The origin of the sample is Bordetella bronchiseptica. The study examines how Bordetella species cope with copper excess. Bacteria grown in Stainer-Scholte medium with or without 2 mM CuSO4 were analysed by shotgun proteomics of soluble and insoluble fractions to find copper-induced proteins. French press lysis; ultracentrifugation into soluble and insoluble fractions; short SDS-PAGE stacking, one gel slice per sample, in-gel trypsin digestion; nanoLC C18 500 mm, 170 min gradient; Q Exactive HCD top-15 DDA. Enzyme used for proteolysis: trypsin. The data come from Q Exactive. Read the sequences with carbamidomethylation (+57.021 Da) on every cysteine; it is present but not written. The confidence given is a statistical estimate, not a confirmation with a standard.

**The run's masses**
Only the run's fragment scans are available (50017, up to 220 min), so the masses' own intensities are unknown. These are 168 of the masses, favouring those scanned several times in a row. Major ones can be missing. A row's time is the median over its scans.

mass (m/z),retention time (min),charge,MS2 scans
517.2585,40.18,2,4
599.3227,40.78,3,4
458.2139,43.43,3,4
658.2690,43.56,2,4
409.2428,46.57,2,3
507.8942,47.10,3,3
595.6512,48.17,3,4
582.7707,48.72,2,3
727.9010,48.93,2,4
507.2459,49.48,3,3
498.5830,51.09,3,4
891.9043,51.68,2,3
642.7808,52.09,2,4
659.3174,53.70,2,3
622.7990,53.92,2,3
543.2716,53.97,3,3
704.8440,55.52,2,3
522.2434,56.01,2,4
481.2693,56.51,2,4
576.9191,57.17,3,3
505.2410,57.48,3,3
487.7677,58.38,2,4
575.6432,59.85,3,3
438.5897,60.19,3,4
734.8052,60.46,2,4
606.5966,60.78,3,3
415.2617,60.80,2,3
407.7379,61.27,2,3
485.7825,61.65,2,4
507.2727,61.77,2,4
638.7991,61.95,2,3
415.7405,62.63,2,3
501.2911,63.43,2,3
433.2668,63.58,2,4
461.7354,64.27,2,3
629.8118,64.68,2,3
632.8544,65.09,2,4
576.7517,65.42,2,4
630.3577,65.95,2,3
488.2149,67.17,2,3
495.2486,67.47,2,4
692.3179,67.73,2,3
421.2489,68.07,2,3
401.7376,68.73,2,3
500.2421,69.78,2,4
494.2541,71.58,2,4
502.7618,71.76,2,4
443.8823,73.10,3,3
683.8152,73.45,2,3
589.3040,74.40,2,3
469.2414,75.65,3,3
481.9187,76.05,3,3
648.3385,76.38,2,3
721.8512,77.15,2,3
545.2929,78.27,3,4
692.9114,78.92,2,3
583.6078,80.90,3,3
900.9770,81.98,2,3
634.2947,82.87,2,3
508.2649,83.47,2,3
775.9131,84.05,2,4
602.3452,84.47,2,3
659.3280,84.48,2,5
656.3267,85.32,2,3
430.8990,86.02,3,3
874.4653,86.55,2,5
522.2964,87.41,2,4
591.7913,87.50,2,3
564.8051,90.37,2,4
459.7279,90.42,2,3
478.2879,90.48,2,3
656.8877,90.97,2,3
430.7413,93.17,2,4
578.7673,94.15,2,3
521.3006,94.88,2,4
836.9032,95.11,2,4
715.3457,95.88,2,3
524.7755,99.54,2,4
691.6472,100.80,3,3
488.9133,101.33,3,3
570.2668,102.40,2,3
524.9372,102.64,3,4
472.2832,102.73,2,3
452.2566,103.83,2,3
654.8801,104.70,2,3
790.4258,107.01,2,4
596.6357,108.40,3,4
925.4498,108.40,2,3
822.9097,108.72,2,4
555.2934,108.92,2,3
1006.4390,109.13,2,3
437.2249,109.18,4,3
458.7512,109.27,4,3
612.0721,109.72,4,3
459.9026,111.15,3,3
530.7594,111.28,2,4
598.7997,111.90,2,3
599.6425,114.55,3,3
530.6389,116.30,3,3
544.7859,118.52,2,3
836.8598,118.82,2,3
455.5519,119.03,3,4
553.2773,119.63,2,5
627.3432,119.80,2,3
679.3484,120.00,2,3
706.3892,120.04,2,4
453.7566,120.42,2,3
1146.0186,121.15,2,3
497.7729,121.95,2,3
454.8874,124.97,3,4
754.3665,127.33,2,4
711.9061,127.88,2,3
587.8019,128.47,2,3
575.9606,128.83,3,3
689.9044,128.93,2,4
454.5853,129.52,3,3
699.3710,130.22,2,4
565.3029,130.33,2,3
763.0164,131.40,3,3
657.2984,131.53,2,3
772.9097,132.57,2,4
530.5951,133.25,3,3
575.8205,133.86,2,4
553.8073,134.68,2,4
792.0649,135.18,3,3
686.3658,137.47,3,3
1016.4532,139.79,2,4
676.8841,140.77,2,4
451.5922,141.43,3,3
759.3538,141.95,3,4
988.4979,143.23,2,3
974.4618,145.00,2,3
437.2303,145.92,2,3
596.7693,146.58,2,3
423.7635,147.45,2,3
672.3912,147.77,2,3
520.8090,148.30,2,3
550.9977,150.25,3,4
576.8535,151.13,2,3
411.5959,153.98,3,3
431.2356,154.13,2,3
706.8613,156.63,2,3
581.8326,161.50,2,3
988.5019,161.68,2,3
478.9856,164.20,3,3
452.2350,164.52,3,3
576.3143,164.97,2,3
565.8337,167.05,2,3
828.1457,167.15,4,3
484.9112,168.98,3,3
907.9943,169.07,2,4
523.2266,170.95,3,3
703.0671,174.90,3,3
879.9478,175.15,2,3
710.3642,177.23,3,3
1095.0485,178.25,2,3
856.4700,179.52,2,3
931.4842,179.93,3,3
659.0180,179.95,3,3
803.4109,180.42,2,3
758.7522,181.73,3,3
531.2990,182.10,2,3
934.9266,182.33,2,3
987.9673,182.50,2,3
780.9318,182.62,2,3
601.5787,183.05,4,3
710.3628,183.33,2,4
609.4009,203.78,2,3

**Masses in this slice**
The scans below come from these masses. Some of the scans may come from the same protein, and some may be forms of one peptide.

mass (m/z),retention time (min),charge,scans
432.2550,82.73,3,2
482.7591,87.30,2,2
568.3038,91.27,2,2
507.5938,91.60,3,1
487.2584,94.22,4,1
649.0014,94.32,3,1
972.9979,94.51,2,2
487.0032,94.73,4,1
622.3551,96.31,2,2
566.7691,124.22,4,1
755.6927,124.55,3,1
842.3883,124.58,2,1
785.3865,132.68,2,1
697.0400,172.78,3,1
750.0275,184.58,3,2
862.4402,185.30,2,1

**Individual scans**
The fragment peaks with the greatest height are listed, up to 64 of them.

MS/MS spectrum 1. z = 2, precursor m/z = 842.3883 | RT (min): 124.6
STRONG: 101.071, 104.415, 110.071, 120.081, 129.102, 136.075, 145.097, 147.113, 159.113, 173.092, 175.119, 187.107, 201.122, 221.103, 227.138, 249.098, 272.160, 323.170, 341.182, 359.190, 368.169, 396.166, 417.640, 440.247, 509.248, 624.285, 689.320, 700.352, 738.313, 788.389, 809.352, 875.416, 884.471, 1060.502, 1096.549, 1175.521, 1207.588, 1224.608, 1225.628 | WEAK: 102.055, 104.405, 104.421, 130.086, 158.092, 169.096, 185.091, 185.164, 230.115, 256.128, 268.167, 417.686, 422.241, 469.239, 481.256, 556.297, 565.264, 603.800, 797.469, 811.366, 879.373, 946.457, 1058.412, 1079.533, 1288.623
Assigned peaks: 175.119 -> y1, 689.320 -> y7, 788.389 -> y8, 875.416 -> y9, 946.457 -> y10, 1060.502 -> y11, 1175.521 -> y12, 1288.623 -> y13, 249.098 -> b2, 396.166 -> b3, 509.248 -> b4, 624.285 -> b5, 738.313 -> b6, 809.352 -> b7, 158.092 -> y1-NH3, 879.373 -> b8-NH3, 221.103 -> a2, 368.169 -> a3, 481.256 -> a4, 159.113 -> internal-SV-CO, 169.096 -> internal-SV-H2O, 187.107 -> internal-SV, 341.182 -> internal-SVPG, 101.071 -> Imm-Q, 102.055 -> Imm-E, 110.071 -> Imm-H, 120.081 -> Imm-F
Best match: [-17.0265]-QHFIDNASVPGSSGER
Est. probability: 0.99
Probable co-eluting peptide: TAVSVQPDLAGSPHFR, 2+, precursor 841.44. Ions: 173.092 -> b2, 272.160 -> b3, 359.190 -> b4, 556.297 -> y4, 700.352 -> y6, 884.471 -> y8, 1096.549 -> y10, 1224.608 -> y11

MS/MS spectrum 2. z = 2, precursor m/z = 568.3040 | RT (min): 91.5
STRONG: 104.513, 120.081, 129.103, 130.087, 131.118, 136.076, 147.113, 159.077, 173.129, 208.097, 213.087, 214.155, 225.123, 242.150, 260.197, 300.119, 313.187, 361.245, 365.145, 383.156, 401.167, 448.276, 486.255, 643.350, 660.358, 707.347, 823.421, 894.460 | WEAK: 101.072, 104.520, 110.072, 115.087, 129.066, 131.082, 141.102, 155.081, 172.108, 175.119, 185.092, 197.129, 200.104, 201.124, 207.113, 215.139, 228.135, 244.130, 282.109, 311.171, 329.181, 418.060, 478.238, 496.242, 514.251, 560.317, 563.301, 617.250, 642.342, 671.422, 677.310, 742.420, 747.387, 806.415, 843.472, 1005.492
Assigned peaks: 147.113 -> y1, 260.197 -> y2, 361.245 -> y3, 448.276 -> y4, 563.301 -> y5, 660.358 -> y6, 823.421 -> y7, 894.460 -> y8, 242.150 -> b2, 313.187 -> b3, 129.103 -> y1-H2O, 130.087 -> y1-NH3, 642.342 -> y6-H2O, 1005.492 -> y9-NH3, 225.123 -> b2-NH3, 214.155 -> a2, 172.108 -> internal-QA-CO, 185.092 -> internal-PD-CO, 197.129 -> internal-TL-H2O, 200.104 -> internal-QA, 213.087 -> internal-PD, 215.139 -> internal-TL, 282.109 -> internal-PDS-H2O, 300.119 -> internal-PDS, 401.167 -> internal-PDST, 514.251 -> internal-PDSTL, 101.072 -> Imm-Q, 136.076 -> Imm-Y
Best match: LQAYPDSTLK
Est. probability: 0.99

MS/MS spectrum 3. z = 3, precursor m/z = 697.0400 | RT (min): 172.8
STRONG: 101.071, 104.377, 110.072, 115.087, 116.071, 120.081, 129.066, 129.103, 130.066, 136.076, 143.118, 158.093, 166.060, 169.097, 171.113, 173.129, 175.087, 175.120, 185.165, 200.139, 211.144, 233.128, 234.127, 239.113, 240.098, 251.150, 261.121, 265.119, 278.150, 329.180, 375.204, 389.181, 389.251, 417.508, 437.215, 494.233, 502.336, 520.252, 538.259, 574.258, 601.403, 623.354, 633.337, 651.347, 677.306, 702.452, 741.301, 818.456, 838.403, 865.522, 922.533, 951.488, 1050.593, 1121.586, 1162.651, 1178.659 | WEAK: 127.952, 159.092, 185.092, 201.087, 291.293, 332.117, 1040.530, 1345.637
Assigned peaks: 175.120 -> y1, 389.251 -> y3, 502.336 -> y4, 601.403 -> y5, 702.452 -> y6, 865.522 -> y7, 922.533 -> y8, 1050.593 -> y9, 1178.659 -> y10, 251.150 -> b2, 437.215 -> b4, 538.259 -> b5, 651.347 -> b6, 158.093 -> y1-NH3, 520.252 -> b5-H2O, 633.337 -> b6-H2O, 623.354 -> a6, 211.144 -> internal-IP, 265.119 -> internal-YT, 389.181 -> internal-PYQ, 101.071 -> Imm-Q, 110.072 -> Imm-H, 136.076 -> Imm-Y
Best match: LHGETIPYQQGYTVLTLR
Est. probability: 0.99

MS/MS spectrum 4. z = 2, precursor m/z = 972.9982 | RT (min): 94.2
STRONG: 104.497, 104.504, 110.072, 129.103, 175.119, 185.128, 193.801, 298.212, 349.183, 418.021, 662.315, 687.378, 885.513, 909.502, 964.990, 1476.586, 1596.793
Assigned peaks: 175.119 -> y1, 349.183 -> y3, 662.315 -> y6, 185.128 -> b2, 298.212 -> b3, 110.072 -> Imm-H
Best match: IALLSHSNFGSRPTDSSR
Est. probability: 0.90

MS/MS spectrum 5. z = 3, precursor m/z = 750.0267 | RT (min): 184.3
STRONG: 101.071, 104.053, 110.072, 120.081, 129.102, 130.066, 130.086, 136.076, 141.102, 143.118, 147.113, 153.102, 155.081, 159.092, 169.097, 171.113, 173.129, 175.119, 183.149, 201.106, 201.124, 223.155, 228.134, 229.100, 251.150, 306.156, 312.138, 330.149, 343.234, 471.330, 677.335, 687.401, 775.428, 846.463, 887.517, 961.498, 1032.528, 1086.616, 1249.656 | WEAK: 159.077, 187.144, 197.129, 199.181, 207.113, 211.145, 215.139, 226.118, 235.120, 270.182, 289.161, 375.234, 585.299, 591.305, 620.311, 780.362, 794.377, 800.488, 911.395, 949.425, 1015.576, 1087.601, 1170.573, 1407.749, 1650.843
Assigned peaks: 175.119 -> y1, 375.234 -> y3, 591.305 -> y5, 775.428 -> y7, 846.463 -> y8, 961.498 -> y9, 1032.528 -> y10, 585.299 -> y11 2+, 169.097 -> b2, 306.156 -> b3, 141.102 -> a2, 104.053 -> Imm-M, 110.072 -> Imm-H
Best match: APHLEVDGEMHADAALSESIR
Est. probability: 0.99

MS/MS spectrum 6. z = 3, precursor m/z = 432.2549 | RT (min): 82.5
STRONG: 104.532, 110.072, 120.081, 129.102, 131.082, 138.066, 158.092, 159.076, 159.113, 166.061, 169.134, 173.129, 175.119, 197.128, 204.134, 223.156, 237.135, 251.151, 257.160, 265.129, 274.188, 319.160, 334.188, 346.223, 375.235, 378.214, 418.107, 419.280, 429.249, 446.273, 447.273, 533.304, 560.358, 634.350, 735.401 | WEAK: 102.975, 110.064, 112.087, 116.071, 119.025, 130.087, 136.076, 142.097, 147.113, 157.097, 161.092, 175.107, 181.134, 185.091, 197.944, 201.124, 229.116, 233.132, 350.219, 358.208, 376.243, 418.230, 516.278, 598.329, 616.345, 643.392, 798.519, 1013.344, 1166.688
Assigned peaks: 175.119 -> y1, 274.188 -> y2, 375.235 -> y3, 446.273 -> y4, 533.304 -> y5, 634.350 -> y6, 735.401 -> y7, 197.128 -> b2, 334.188 -> b3, 447.273 -> b4, 560.358 -> b5, 158.092 -> y1-NH3, 257.160 -> y2-NH3, 358.208 -> y3-NH3, 429.249 -> y4-NH3, 516.278 -> y5-NH3, 616.345 -> y6-H2O, 643.392 -> b6-H2O, 169.134 -> a2, 419.280 -> a4, 131.082 -> internal-SA-CO, 159.076 -> internal-SA, 173.129 -> internal-TV-CO, 201.124 -> internal-TV, 223.156 -> internal-HI-CO, 237.135 -> internal-VH, 251.151 -> internal-HI, 350.219 -> internal-VHI, 110.072 -> Imm-H, 112.087 -> Imm-R-NH3
Best match: PVHILTTSATVR
Est. probability: 0.99

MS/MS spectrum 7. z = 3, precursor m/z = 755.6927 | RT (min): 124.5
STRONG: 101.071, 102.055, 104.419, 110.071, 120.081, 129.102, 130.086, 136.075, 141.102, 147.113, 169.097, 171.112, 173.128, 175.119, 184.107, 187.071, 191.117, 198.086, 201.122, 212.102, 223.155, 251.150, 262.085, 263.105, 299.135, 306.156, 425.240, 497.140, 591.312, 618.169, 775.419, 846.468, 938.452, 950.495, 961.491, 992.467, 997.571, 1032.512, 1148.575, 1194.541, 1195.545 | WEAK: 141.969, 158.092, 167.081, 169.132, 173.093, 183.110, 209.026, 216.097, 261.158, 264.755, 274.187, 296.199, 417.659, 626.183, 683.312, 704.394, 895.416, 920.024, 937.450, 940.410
Assigned peaks: 175.119 -> y1, 591.312 -> y5, 704.394 -> y6, 775.419 -> y7, 846.468 -> y8, 961.491 -> y9, 169.097 -> b2, 306.156 -> b3, 158.092 -> y1-NH3, 201.122 -> b4-H2O 2+, 141.102 -> a2, 102.055 -> Imm-E, 110.071 -> Imm-H
Best match: APHLEVDGEM[+15.9949]HADAALSESIR selected as M+1
Est. probability: 0.90

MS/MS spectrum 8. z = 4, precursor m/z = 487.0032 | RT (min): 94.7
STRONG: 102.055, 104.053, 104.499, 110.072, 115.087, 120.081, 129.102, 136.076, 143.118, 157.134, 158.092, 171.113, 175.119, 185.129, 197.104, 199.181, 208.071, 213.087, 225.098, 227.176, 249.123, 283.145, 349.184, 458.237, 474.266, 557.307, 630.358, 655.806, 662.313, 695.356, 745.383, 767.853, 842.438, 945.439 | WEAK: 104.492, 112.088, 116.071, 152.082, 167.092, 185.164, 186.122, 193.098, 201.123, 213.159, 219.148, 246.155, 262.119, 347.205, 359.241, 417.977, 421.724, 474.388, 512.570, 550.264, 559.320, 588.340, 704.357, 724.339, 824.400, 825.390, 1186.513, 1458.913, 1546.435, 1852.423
Same neutral mass as scan 4, in a different charge state and at about the same time. The peaks in common include scan 4's b2, y1, y3 and y6.
Assigned peaks: 175.119 -> y1, 349.184 -> y3, 662.313 -> y6, 655.806 -> y12 2+, 724.339 -> y13 2+, 767.853 -> y14 2+, 824.400 -> y15 2+, 185.129 -> b2, 158.092 -> y1-NH3, 945.439 -> y9-NH3, 157.134 -> a2, 197.104 -> internal-SH-CO, 199.181 -> internal-LL-CO, 201.123 -> internal-LS, 225.098 -> internal-SH, 227.176 -> internal-LL, 262.119 -> internal-NF, 110.072 -> Imm-H, 112.088 -> Imm-R-NH3, 120.081 -> Imm-F
Best match: IALLSHSNFGSRPTDSSR
Est. probability: 0.99

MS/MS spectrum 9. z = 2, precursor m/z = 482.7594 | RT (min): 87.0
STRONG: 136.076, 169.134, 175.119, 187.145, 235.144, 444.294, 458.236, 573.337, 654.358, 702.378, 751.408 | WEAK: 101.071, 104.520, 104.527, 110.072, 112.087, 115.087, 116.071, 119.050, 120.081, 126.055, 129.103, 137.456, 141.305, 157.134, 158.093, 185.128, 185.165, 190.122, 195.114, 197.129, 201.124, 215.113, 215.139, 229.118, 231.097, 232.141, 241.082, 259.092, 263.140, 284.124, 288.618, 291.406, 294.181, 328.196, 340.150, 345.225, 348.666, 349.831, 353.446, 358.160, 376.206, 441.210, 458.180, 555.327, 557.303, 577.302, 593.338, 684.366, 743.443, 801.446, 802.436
Assigned peaks: 175.119 -> y1, 232.141 -> y2, 345.225 -> y3, 444.294 -> y4, 573.337 -> y5, 702.378 -> y6, 801.446 -> y7, 263.140 -> b2, 158.093 -> y1-NH3, 215.113 -> y2-NH3, 328.196 -> y3-NH3, 555.327 -> y5-H2O, 684.366 -> y6-H2O, 235.144 -> a2, 201.124 -> internal-VE-CO, 229.118 -> internal-VE, 231.097 -> internal-EE-CO, 241.082 -> internal-EE-H2O, 259.092 -> internal-EE, 340.150 -> internal-VEE-H2O, 358.160 -> internal-VEE, 112.087 -> Imm-R-NH3, 136.076 -> Imm-Y
Best match: YVEEVIGR
Est. probability: 0.99
Probable co-eluting peptide: TLPPVPADR, 2+, precursor 483.28. Ions: 215.139 -> b2, 458.236 -> y4, 557.303 -> y5, 654.358 -> y6, 751.408 -> y7

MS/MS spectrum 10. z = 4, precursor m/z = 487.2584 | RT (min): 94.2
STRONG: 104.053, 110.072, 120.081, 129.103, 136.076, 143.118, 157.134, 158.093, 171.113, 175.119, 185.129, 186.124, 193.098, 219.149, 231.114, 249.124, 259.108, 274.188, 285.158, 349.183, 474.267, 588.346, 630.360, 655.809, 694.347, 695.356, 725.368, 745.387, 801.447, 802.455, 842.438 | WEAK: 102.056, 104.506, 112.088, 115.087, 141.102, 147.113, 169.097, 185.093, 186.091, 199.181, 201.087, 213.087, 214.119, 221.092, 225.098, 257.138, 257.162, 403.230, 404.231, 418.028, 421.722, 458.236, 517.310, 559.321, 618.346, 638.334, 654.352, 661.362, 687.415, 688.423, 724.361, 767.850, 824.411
Assigned peaks: 175.119 -> y1, 349.183 -> y3, 655.809 -> y12 2+, 767.850 -> y14 2+, 185.129 -> b2, 158.093 -> y1-NH3, 157.134 -> a2, 110.072 -> Imm-H, 112.088 -> Imm-R-NH3, 120.081 -> Imm-F
Best match: IALLSHSNFGSRPTDSSR selected as M+1
Est. probability: 0.70

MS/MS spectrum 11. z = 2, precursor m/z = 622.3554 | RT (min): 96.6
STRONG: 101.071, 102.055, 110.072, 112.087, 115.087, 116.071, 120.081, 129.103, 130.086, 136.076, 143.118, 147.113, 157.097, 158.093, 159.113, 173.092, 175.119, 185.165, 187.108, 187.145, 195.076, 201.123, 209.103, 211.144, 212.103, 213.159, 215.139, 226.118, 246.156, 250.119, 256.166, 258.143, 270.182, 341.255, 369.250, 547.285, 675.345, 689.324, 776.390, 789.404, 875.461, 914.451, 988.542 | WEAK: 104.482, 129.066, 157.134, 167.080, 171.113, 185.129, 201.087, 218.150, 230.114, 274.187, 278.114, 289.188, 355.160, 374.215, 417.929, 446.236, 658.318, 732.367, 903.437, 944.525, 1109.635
Assigned peaks: 175.119 -> y1, 446.236 -> y4, 547.285 -> y5, 675.345 -> y6, 776.390 -> y7, 875.461 -> y8, 988.542 -> y9, 157.097 -> b2, 256.166 -> b3, 369.250 -> b4, 158.093 -> y1-NH3, 658.318 -> y6-NH3, 129.103 -> a2, 341.255 -> a4, 270.182 -> internal-GVL, 101.071 -> Imm-Q, 102.055 -> Imm-E, 112.087 -> Imm-R-NH3
Best match: VGVLVTQTAAER
Est. probability: 0.99

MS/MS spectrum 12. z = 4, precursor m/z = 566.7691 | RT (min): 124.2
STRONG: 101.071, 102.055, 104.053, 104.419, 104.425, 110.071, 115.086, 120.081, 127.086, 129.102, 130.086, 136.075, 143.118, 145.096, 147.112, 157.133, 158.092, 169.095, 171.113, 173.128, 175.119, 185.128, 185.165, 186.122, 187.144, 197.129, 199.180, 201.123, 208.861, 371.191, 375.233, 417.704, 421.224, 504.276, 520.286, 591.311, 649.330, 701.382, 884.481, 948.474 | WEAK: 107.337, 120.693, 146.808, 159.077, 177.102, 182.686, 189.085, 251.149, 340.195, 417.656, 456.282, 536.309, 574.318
Relative to scan 5, the neutral mass is about 15.99 Da heavier. Recurring here: scan 5's b2, y1, y3 and y5.
Assigned peaks: 175.119 -> y1, 375.233 -> y3, 504.276 -> y4, 591.311 -> y5, 169.095 -> b2, 158.092 -> y1-NH3, 371.191 -> internal-DAAL, 102.055 -> Imm-E, 104.053 -> Imm-M, 110.071 -> Imm-H
Best match: APHLEVDGEM[+15.9949]HADAALSESIR
Est. probability: 0.90

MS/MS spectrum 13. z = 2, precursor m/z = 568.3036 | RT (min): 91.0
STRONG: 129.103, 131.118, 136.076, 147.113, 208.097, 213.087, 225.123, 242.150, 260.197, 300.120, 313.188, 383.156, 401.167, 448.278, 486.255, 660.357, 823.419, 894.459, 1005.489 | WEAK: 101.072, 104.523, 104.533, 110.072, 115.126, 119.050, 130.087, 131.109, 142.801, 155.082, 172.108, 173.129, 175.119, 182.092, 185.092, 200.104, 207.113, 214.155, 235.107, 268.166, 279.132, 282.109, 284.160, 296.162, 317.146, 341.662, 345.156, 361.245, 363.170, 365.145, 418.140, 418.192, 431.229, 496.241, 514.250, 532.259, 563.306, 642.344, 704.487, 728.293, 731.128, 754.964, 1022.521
The same precursor as scan 2. Shared peaks include scan 2's y1, y2, y3, y4, y5, y6, y7 and y8.
Assigned peaks: 147.113 -> y1, 260.197 -> y2, 361.245 -> y3, 448.278 -> y4, 563.306 -> y5, 660.357 -> y6, 823.419 -> y7, 894.459 -> y8, 1022.521 -> y9, 242.150 -> b2, 313.188 -> b3, 129.103 -> y1-H2O, 130.087 -> y1-NH3, 642.344 -> y6-H2O, 1005.489 -> y9-NH3, 225.123 -> b2-NH3, 296.162 -> b3-NH3, 214.155 -> a2, 172.108 -> internal-QA-CO, 185.092 -> internal-PD-CO, 200.104 -> internal-QA, 207.113 -> internal-AY-CO, 213.087 -> internal-PD, 235.107 -> internal-AY, 282.109 -> internal-PDS-H2O, 300.120 -> internal-PDS, 401.167 -> internal-PDST, 514.250 -> internal-PDSTL, 101.072 -> Imm-Q, 136.076 -> Imm-Y
Best match: LQAYPDSTLK
Est. probability: 0.99

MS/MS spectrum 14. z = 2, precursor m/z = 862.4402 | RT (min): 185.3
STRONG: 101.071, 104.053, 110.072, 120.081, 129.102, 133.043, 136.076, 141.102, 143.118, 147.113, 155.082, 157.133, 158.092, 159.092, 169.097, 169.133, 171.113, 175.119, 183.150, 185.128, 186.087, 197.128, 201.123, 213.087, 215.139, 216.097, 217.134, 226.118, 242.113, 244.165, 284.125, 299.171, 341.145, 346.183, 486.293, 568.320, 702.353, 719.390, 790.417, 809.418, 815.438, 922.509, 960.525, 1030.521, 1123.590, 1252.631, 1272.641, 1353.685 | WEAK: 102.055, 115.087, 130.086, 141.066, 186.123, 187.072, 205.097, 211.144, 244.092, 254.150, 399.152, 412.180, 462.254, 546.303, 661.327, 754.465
Assigned peaks: 175.119 -> y1, 719.390 -> y6, 790.417 -> y7, 960.525 -> y9, 1123.590 -> y10, 1252.631 -> y11, 1353.685 -> y12, 185.128 -> b2, 299.171 -> b3, 158.092 -> y1-NH3, 702.353 -> y6-NH3, 157.133 -> a2, 102.055 -> Imm-E, 136.076 -> Imm-Y, 159.092 -> Imm-W
Best match: IANATEYGLAASVWTR selected as M+1
Est. probability: 0.95
Also possible: IAN[+0.9840]ATEYGLAASVWTR - 0.05
The extra dalton could be deamidation or an isotope peak.

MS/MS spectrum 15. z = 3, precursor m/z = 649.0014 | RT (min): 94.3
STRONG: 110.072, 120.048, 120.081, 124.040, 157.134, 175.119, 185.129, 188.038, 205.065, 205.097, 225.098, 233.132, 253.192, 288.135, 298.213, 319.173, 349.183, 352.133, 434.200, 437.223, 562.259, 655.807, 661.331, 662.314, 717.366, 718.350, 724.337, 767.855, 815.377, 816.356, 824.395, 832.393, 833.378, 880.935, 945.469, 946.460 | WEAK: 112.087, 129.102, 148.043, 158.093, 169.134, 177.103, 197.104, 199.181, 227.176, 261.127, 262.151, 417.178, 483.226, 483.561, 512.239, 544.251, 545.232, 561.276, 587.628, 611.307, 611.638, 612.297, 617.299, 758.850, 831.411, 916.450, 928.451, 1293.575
The same neutral mass as scan 4, in a different charge state and at about the same time. The peaks in common include that scan's b2, b3, y1, y3 and y6.
Assigned peaks: 175.119 -> y1, 262.151 -> y2, 349.183 -> y3, 662.314 -> y6, 612.297 -> y11 2+, 655.807 -> y12 2+, 724.337 -> y13 2+, 767.855 -> y14 2+, 824.395 -> y15 2+, 880.935 -> y16 2+, 587.628 -> y16 3+, 916.450 -> y17 2+, 611.307 -> y17 3+, 185.129 -> b2, 298.213 -> b3, 158.093 -> y1-NH3, 1293.575 -> y12-NH3, 758.850 -> y14-H2O 2+, 157.134 -> a2, 177.103 -> internal-FG-CO, 197.104 -> internal-SH-CO, 199.181 -> internal-LL-CO, 205.097 -> internal-FG, 225.098 -> internal-SH, 227.176 -> internal-LL, 110.072 -> Imm-H, 112.087 -> Imm-R-NH3, 120.081 -> Imm-F, 611.638 -> y17 3+ 13C
Best match: IALLSHSNFGSRPTDSSR
Est. probability: 0.99

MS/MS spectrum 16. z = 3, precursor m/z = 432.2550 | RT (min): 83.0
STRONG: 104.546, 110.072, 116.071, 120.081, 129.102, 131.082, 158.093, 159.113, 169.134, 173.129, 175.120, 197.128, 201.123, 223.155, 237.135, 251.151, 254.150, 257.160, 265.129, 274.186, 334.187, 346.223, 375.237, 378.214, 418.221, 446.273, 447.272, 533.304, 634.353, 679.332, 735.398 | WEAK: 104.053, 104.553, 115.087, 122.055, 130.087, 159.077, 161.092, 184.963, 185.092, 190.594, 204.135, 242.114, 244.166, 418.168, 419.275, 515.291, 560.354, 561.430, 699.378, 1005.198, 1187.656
Same precursor as scan 6. Recurring here: scan 6's b5, y1, y2, y3, y4, y5, y6 and y7.
Assigned peaks: 175.120 -> y1, 274.186 -> y2, 375.237 -> y3, 446.273 -> y4, 533.304 -> y5, 634.353 -> y6, 735.398 -> y7, 197.128 -> b2, 334.187 -> b3, 447.272 -> b4, 560.354 -> b5, 158.093 -> y1-NH3, 257.160 -> y2-NH3, 515.291 -> y5-H2O, 169.134 -> a2, 419.275 -> a4, 131.082 -> internal-SA-CO, 159.077 -> internal-SA, 173.129 -> internal-TV-CO, 201.123 -> internal-TV, 223.155 -> internal-HI-CO, 237.135 -> internal-VH, 251.151 -> internal-HI, 110.072 -> Imm-H
Best match: PVHILTTSATVR
Est. probability: 0.99

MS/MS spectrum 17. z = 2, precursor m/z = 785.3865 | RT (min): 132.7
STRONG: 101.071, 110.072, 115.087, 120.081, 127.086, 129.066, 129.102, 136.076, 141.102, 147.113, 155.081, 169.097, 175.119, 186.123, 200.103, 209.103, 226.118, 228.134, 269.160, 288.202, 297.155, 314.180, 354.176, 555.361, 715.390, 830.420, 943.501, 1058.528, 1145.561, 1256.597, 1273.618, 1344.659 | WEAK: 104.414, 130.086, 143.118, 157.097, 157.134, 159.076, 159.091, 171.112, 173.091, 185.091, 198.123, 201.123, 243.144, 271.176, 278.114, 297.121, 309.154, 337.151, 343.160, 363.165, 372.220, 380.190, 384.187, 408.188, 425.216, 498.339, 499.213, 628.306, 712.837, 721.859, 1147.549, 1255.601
Assigned peaks: 175.119 -> y1, 288.202 -> y2, 498.339 -> y4, 555.361 -> y5, 715.390 -> y6, 830.420 -> y7, 943.501 -> y8, 1058.528 -> y9, 1145.561 -> y10, 1273.618 -> y11, 1344.659 -> y12, 129.066 -> b2, 226.118 -> b3, 297.155 -> b4, 425.216 -> b5, 271.176 -> y2-NH3, 1255.601 -> y11-H2O, 1256.597 -> y11-NH3, 628.306 -> y11-H2O 2+, 712.837 -> y13-NH3 2+, 408.188 -> b5-NH3, 101.071 -> a2, 198.123 -> a3, 269.160 -> a4, 127.086 -> internal-GP-CO, 141.102 -> internal-PA-CO, 155.081 -> internal-GP, 169.097 -> internal-PA, 200.103 -> internal-AQ, 354.176 -> internal-GPAQ, 384.187 -> internal-PAQS, 499.213 -> internal-PAQSD
Best match: AGPAQSDLDCGPLIR
Est. probability: 0.99

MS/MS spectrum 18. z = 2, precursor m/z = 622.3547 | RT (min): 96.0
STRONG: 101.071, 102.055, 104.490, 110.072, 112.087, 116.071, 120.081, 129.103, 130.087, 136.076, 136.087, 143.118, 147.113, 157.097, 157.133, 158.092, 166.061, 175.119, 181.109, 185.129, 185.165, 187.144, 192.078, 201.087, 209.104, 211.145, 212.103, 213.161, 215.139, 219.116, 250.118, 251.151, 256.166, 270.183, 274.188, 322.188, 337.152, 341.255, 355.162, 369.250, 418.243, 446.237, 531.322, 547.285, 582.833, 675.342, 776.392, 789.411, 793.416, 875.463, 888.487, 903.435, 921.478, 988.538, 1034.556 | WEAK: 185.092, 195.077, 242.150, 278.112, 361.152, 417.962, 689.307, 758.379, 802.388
The same precursor as scan 11. Recurring here: that scan's b4, y1, y4, y5, y6, y7, y8 and y9.
Assigned peaks: 175.119 -> y1, 446.237 -> y4, 547.285 -> y5, 675.342 -> y6, 776.392 -> y7, 875.463 -> y8, 988.538 -> y9, 157.097 -> b2, 256.166 -> b3, 369.250 -> b4, 158.092 -> y1-NH3, 758.379 -> y7-H2O, 129.103 -> a2, 341.255 -> a4, 270.183 -> internal-GVL, 101.071 -> Imm-Q, 102.055 -> Imm-E, 112.087 -> Imm-R-NH3
Best match: VGVLVTQTAAER
Est. probability: 0.99

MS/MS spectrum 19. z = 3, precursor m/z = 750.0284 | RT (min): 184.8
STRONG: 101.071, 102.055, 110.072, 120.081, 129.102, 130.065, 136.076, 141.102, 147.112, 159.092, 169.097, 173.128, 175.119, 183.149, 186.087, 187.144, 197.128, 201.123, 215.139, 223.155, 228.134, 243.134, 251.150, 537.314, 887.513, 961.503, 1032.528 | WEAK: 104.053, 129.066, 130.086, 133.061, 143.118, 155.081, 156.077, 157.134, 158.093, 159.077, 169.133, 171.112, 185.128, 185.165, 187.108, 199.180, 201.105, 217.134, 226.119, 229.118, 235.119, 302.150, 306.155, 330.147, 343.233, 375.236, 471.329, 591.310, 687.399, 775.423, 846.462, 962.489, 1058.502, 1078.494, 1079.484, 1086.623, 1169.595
Same precursor as scan 5. The peaks in common include that scan's b3, y1, y3, y5, y7, y8, y9 and y10.
Assigned peaks: 175.119 -> y1, 375.236 -> y3, 591.310 -> y5, 775.423 -> y7, 846.462 -> y8, 961.503 -> y9, 1032.528 -> y10, 1169.595 -> y11, 169.097 -> b2, 306.155 -> b3, 1079.484 -> b10, 158.093 -> y1-NH3, 141.102 -> a2, 102.055 -> Imm-E, 104.053 -> Imm-M, 110.072 -> Imm-H
Best match: APHLEVDGEMHADAALSESIR
Est. probability: 0.99

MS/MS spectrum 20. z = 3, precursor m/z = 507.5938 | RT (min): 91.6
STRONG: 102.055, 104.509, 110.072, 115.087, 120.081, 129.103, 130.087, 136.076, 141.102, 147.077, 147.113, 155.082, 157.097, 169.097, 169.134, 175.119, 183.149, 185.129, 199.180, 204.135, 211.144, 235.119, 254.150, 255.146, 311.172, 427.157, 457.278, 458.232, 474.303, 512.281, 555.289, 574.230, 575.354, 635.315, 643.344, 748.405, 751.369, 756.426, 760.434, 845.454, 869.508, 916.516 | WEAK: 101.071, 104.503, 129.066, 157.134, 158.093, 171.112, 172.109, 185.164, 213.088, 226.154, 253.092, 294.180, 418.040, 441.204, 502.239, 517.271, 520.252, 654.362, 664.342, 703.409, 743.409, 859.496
Assigned peaks: 175.119 -> y1, 517.271 -> y5, 664.342 -> y6, 751.369 -> y7, 235.119 -> b2, 520.252 -> b5, 158.093 -> y1-NH3, 255.146 -> y2-NH3, 635.315 -> y12-NH3 2+, 502.239 -> b5-H2O, 110.072 -> Imm-H, 120.081 -> Imm-F
Best match: HPGIDHISFTGSPR
Est. probability: 0.90
Probable co-eluting peptide: TKNNPVLIGEPGVGK, 3+, precursor 508.29. Ions: 147.113 -> y1, 204.135 -> y2, 457.278 -> y5, 555.289 -> b5, 643.344 -> y7, 654.362 -> b6, 756.426 -> y8, 869.508 -> y9

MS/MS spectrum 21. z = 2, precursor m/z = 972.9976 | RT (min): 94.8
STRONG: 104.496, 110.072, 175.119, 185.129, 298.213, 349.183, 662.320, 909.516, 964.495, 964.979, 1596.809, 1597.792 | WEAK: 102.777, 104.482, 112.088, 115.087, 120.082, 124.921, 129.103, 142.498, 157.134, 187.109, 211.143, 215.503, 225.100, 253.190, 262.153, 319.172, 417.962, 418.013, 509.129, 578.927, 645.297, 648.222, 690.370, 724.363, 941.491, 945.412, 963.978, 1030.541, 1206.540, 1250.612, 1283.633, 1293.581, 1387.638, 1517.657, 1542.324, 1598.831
Same precursor as scan 4. Recurring here: scan 4's b2, b3, y1, y3 and y6.
Assigned peaks: 175.119 -> y1, 262.153 -> y2, 349.183 -> y3, 662.320 -> y6, 185.129 -> b2, 298.213 -> b3, 1596.809 -> b15, 1206.540 -> y11-NH3, 1293.581 -> y12-NH3, 157.134 -> a2, 964.495 -> p-NH3 2+, 225.100 -> internal-SH, 110.072 -> Imm-H, 112.088 -> Imm-R-NH3, 120.082 -> Imm-F
Best match: IALLSHSNFGSRPTDSSR
Est. probability: 0.90

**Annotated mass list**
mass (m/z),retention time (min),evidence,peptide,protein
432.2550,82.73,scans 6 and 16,PVHILTTSATVR,maeB
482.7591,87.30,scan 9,YVEEVIGR,maeB
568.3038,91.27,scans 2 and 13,LQAYPDSTLK,maeB
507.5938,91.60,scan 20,HPGIDHISFTGSPR,Aldehyde dehydrogenase (NAD) family protein (A0ABR4RFC1)
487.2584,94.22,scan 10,IALLSHSNFGSRPTDSSR selected as M+1 (uncertain),"maeB, if the peptide is right"
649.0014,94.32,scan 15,IALLSHSNFGSRPTDSSR,maeB
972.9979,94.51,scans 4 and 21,IALLSHSNFGSRPTDSSR,maeB
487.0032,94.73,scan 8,IALLSHSNFGSRPTDSSR,maeB
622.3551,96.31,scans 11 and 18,VGVLVTQTAAER,Aldehyde dehydrogenase (NAD) family protein (A0ABR4RFC1)
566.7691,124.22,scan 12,APHLEVDGEM[+15.9949]HADAALSESIR,maeB
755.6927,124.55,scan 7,APHLEVDGEM[+15.9949]HADAALSESIR selected as M+1,maeB
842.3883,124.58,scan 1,[-17.0265]-QHFIDNASVPGSSGER,Aldehyde dehydrogenase (NAD) family protein (A0ABR4RFC1)
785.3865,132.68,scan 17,AGPAQSDLDCGPLIR,Aldehyde dehydrogenase (NAD) family protein (A0ABR4RFC1)
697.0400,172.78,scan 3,LHGETIPYQQGYTVLTLR,Aldehyde dehydrogenase (NAD) family protein (A0ABR4RFC1)
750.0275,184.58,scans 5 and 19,APHLEVDGEMHADAALSESIR,maeB
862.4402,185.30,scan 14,IANATEYGLAASVWTR selected as M+1,Aldehyde dehydrogenase (NAD) family protein (A0ABR4RFC1)

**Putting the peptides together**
- Scans 1, 3, 11, 14, 17, 18 and 20: 6 peptides of Aldehyde dehydrogenase (NAD) family protein (L490_4797, A0ABR4RFC1). These scans cover residues 3-18, 118-135, 214-239, 309-323 and 399-414 of its 477 residues.
- Scans 2, 4, 5, 6, 7, 8, 9, 12, 13, 15, 16, 19 and 21: 5 peptides of NADP-dependent malic enzyme (maeB, A0A0H3LYV8). These scans cover residues 574-581, 636-653, 666-696 and 737-748 of its 768 residues. Scan 10 may belong here too.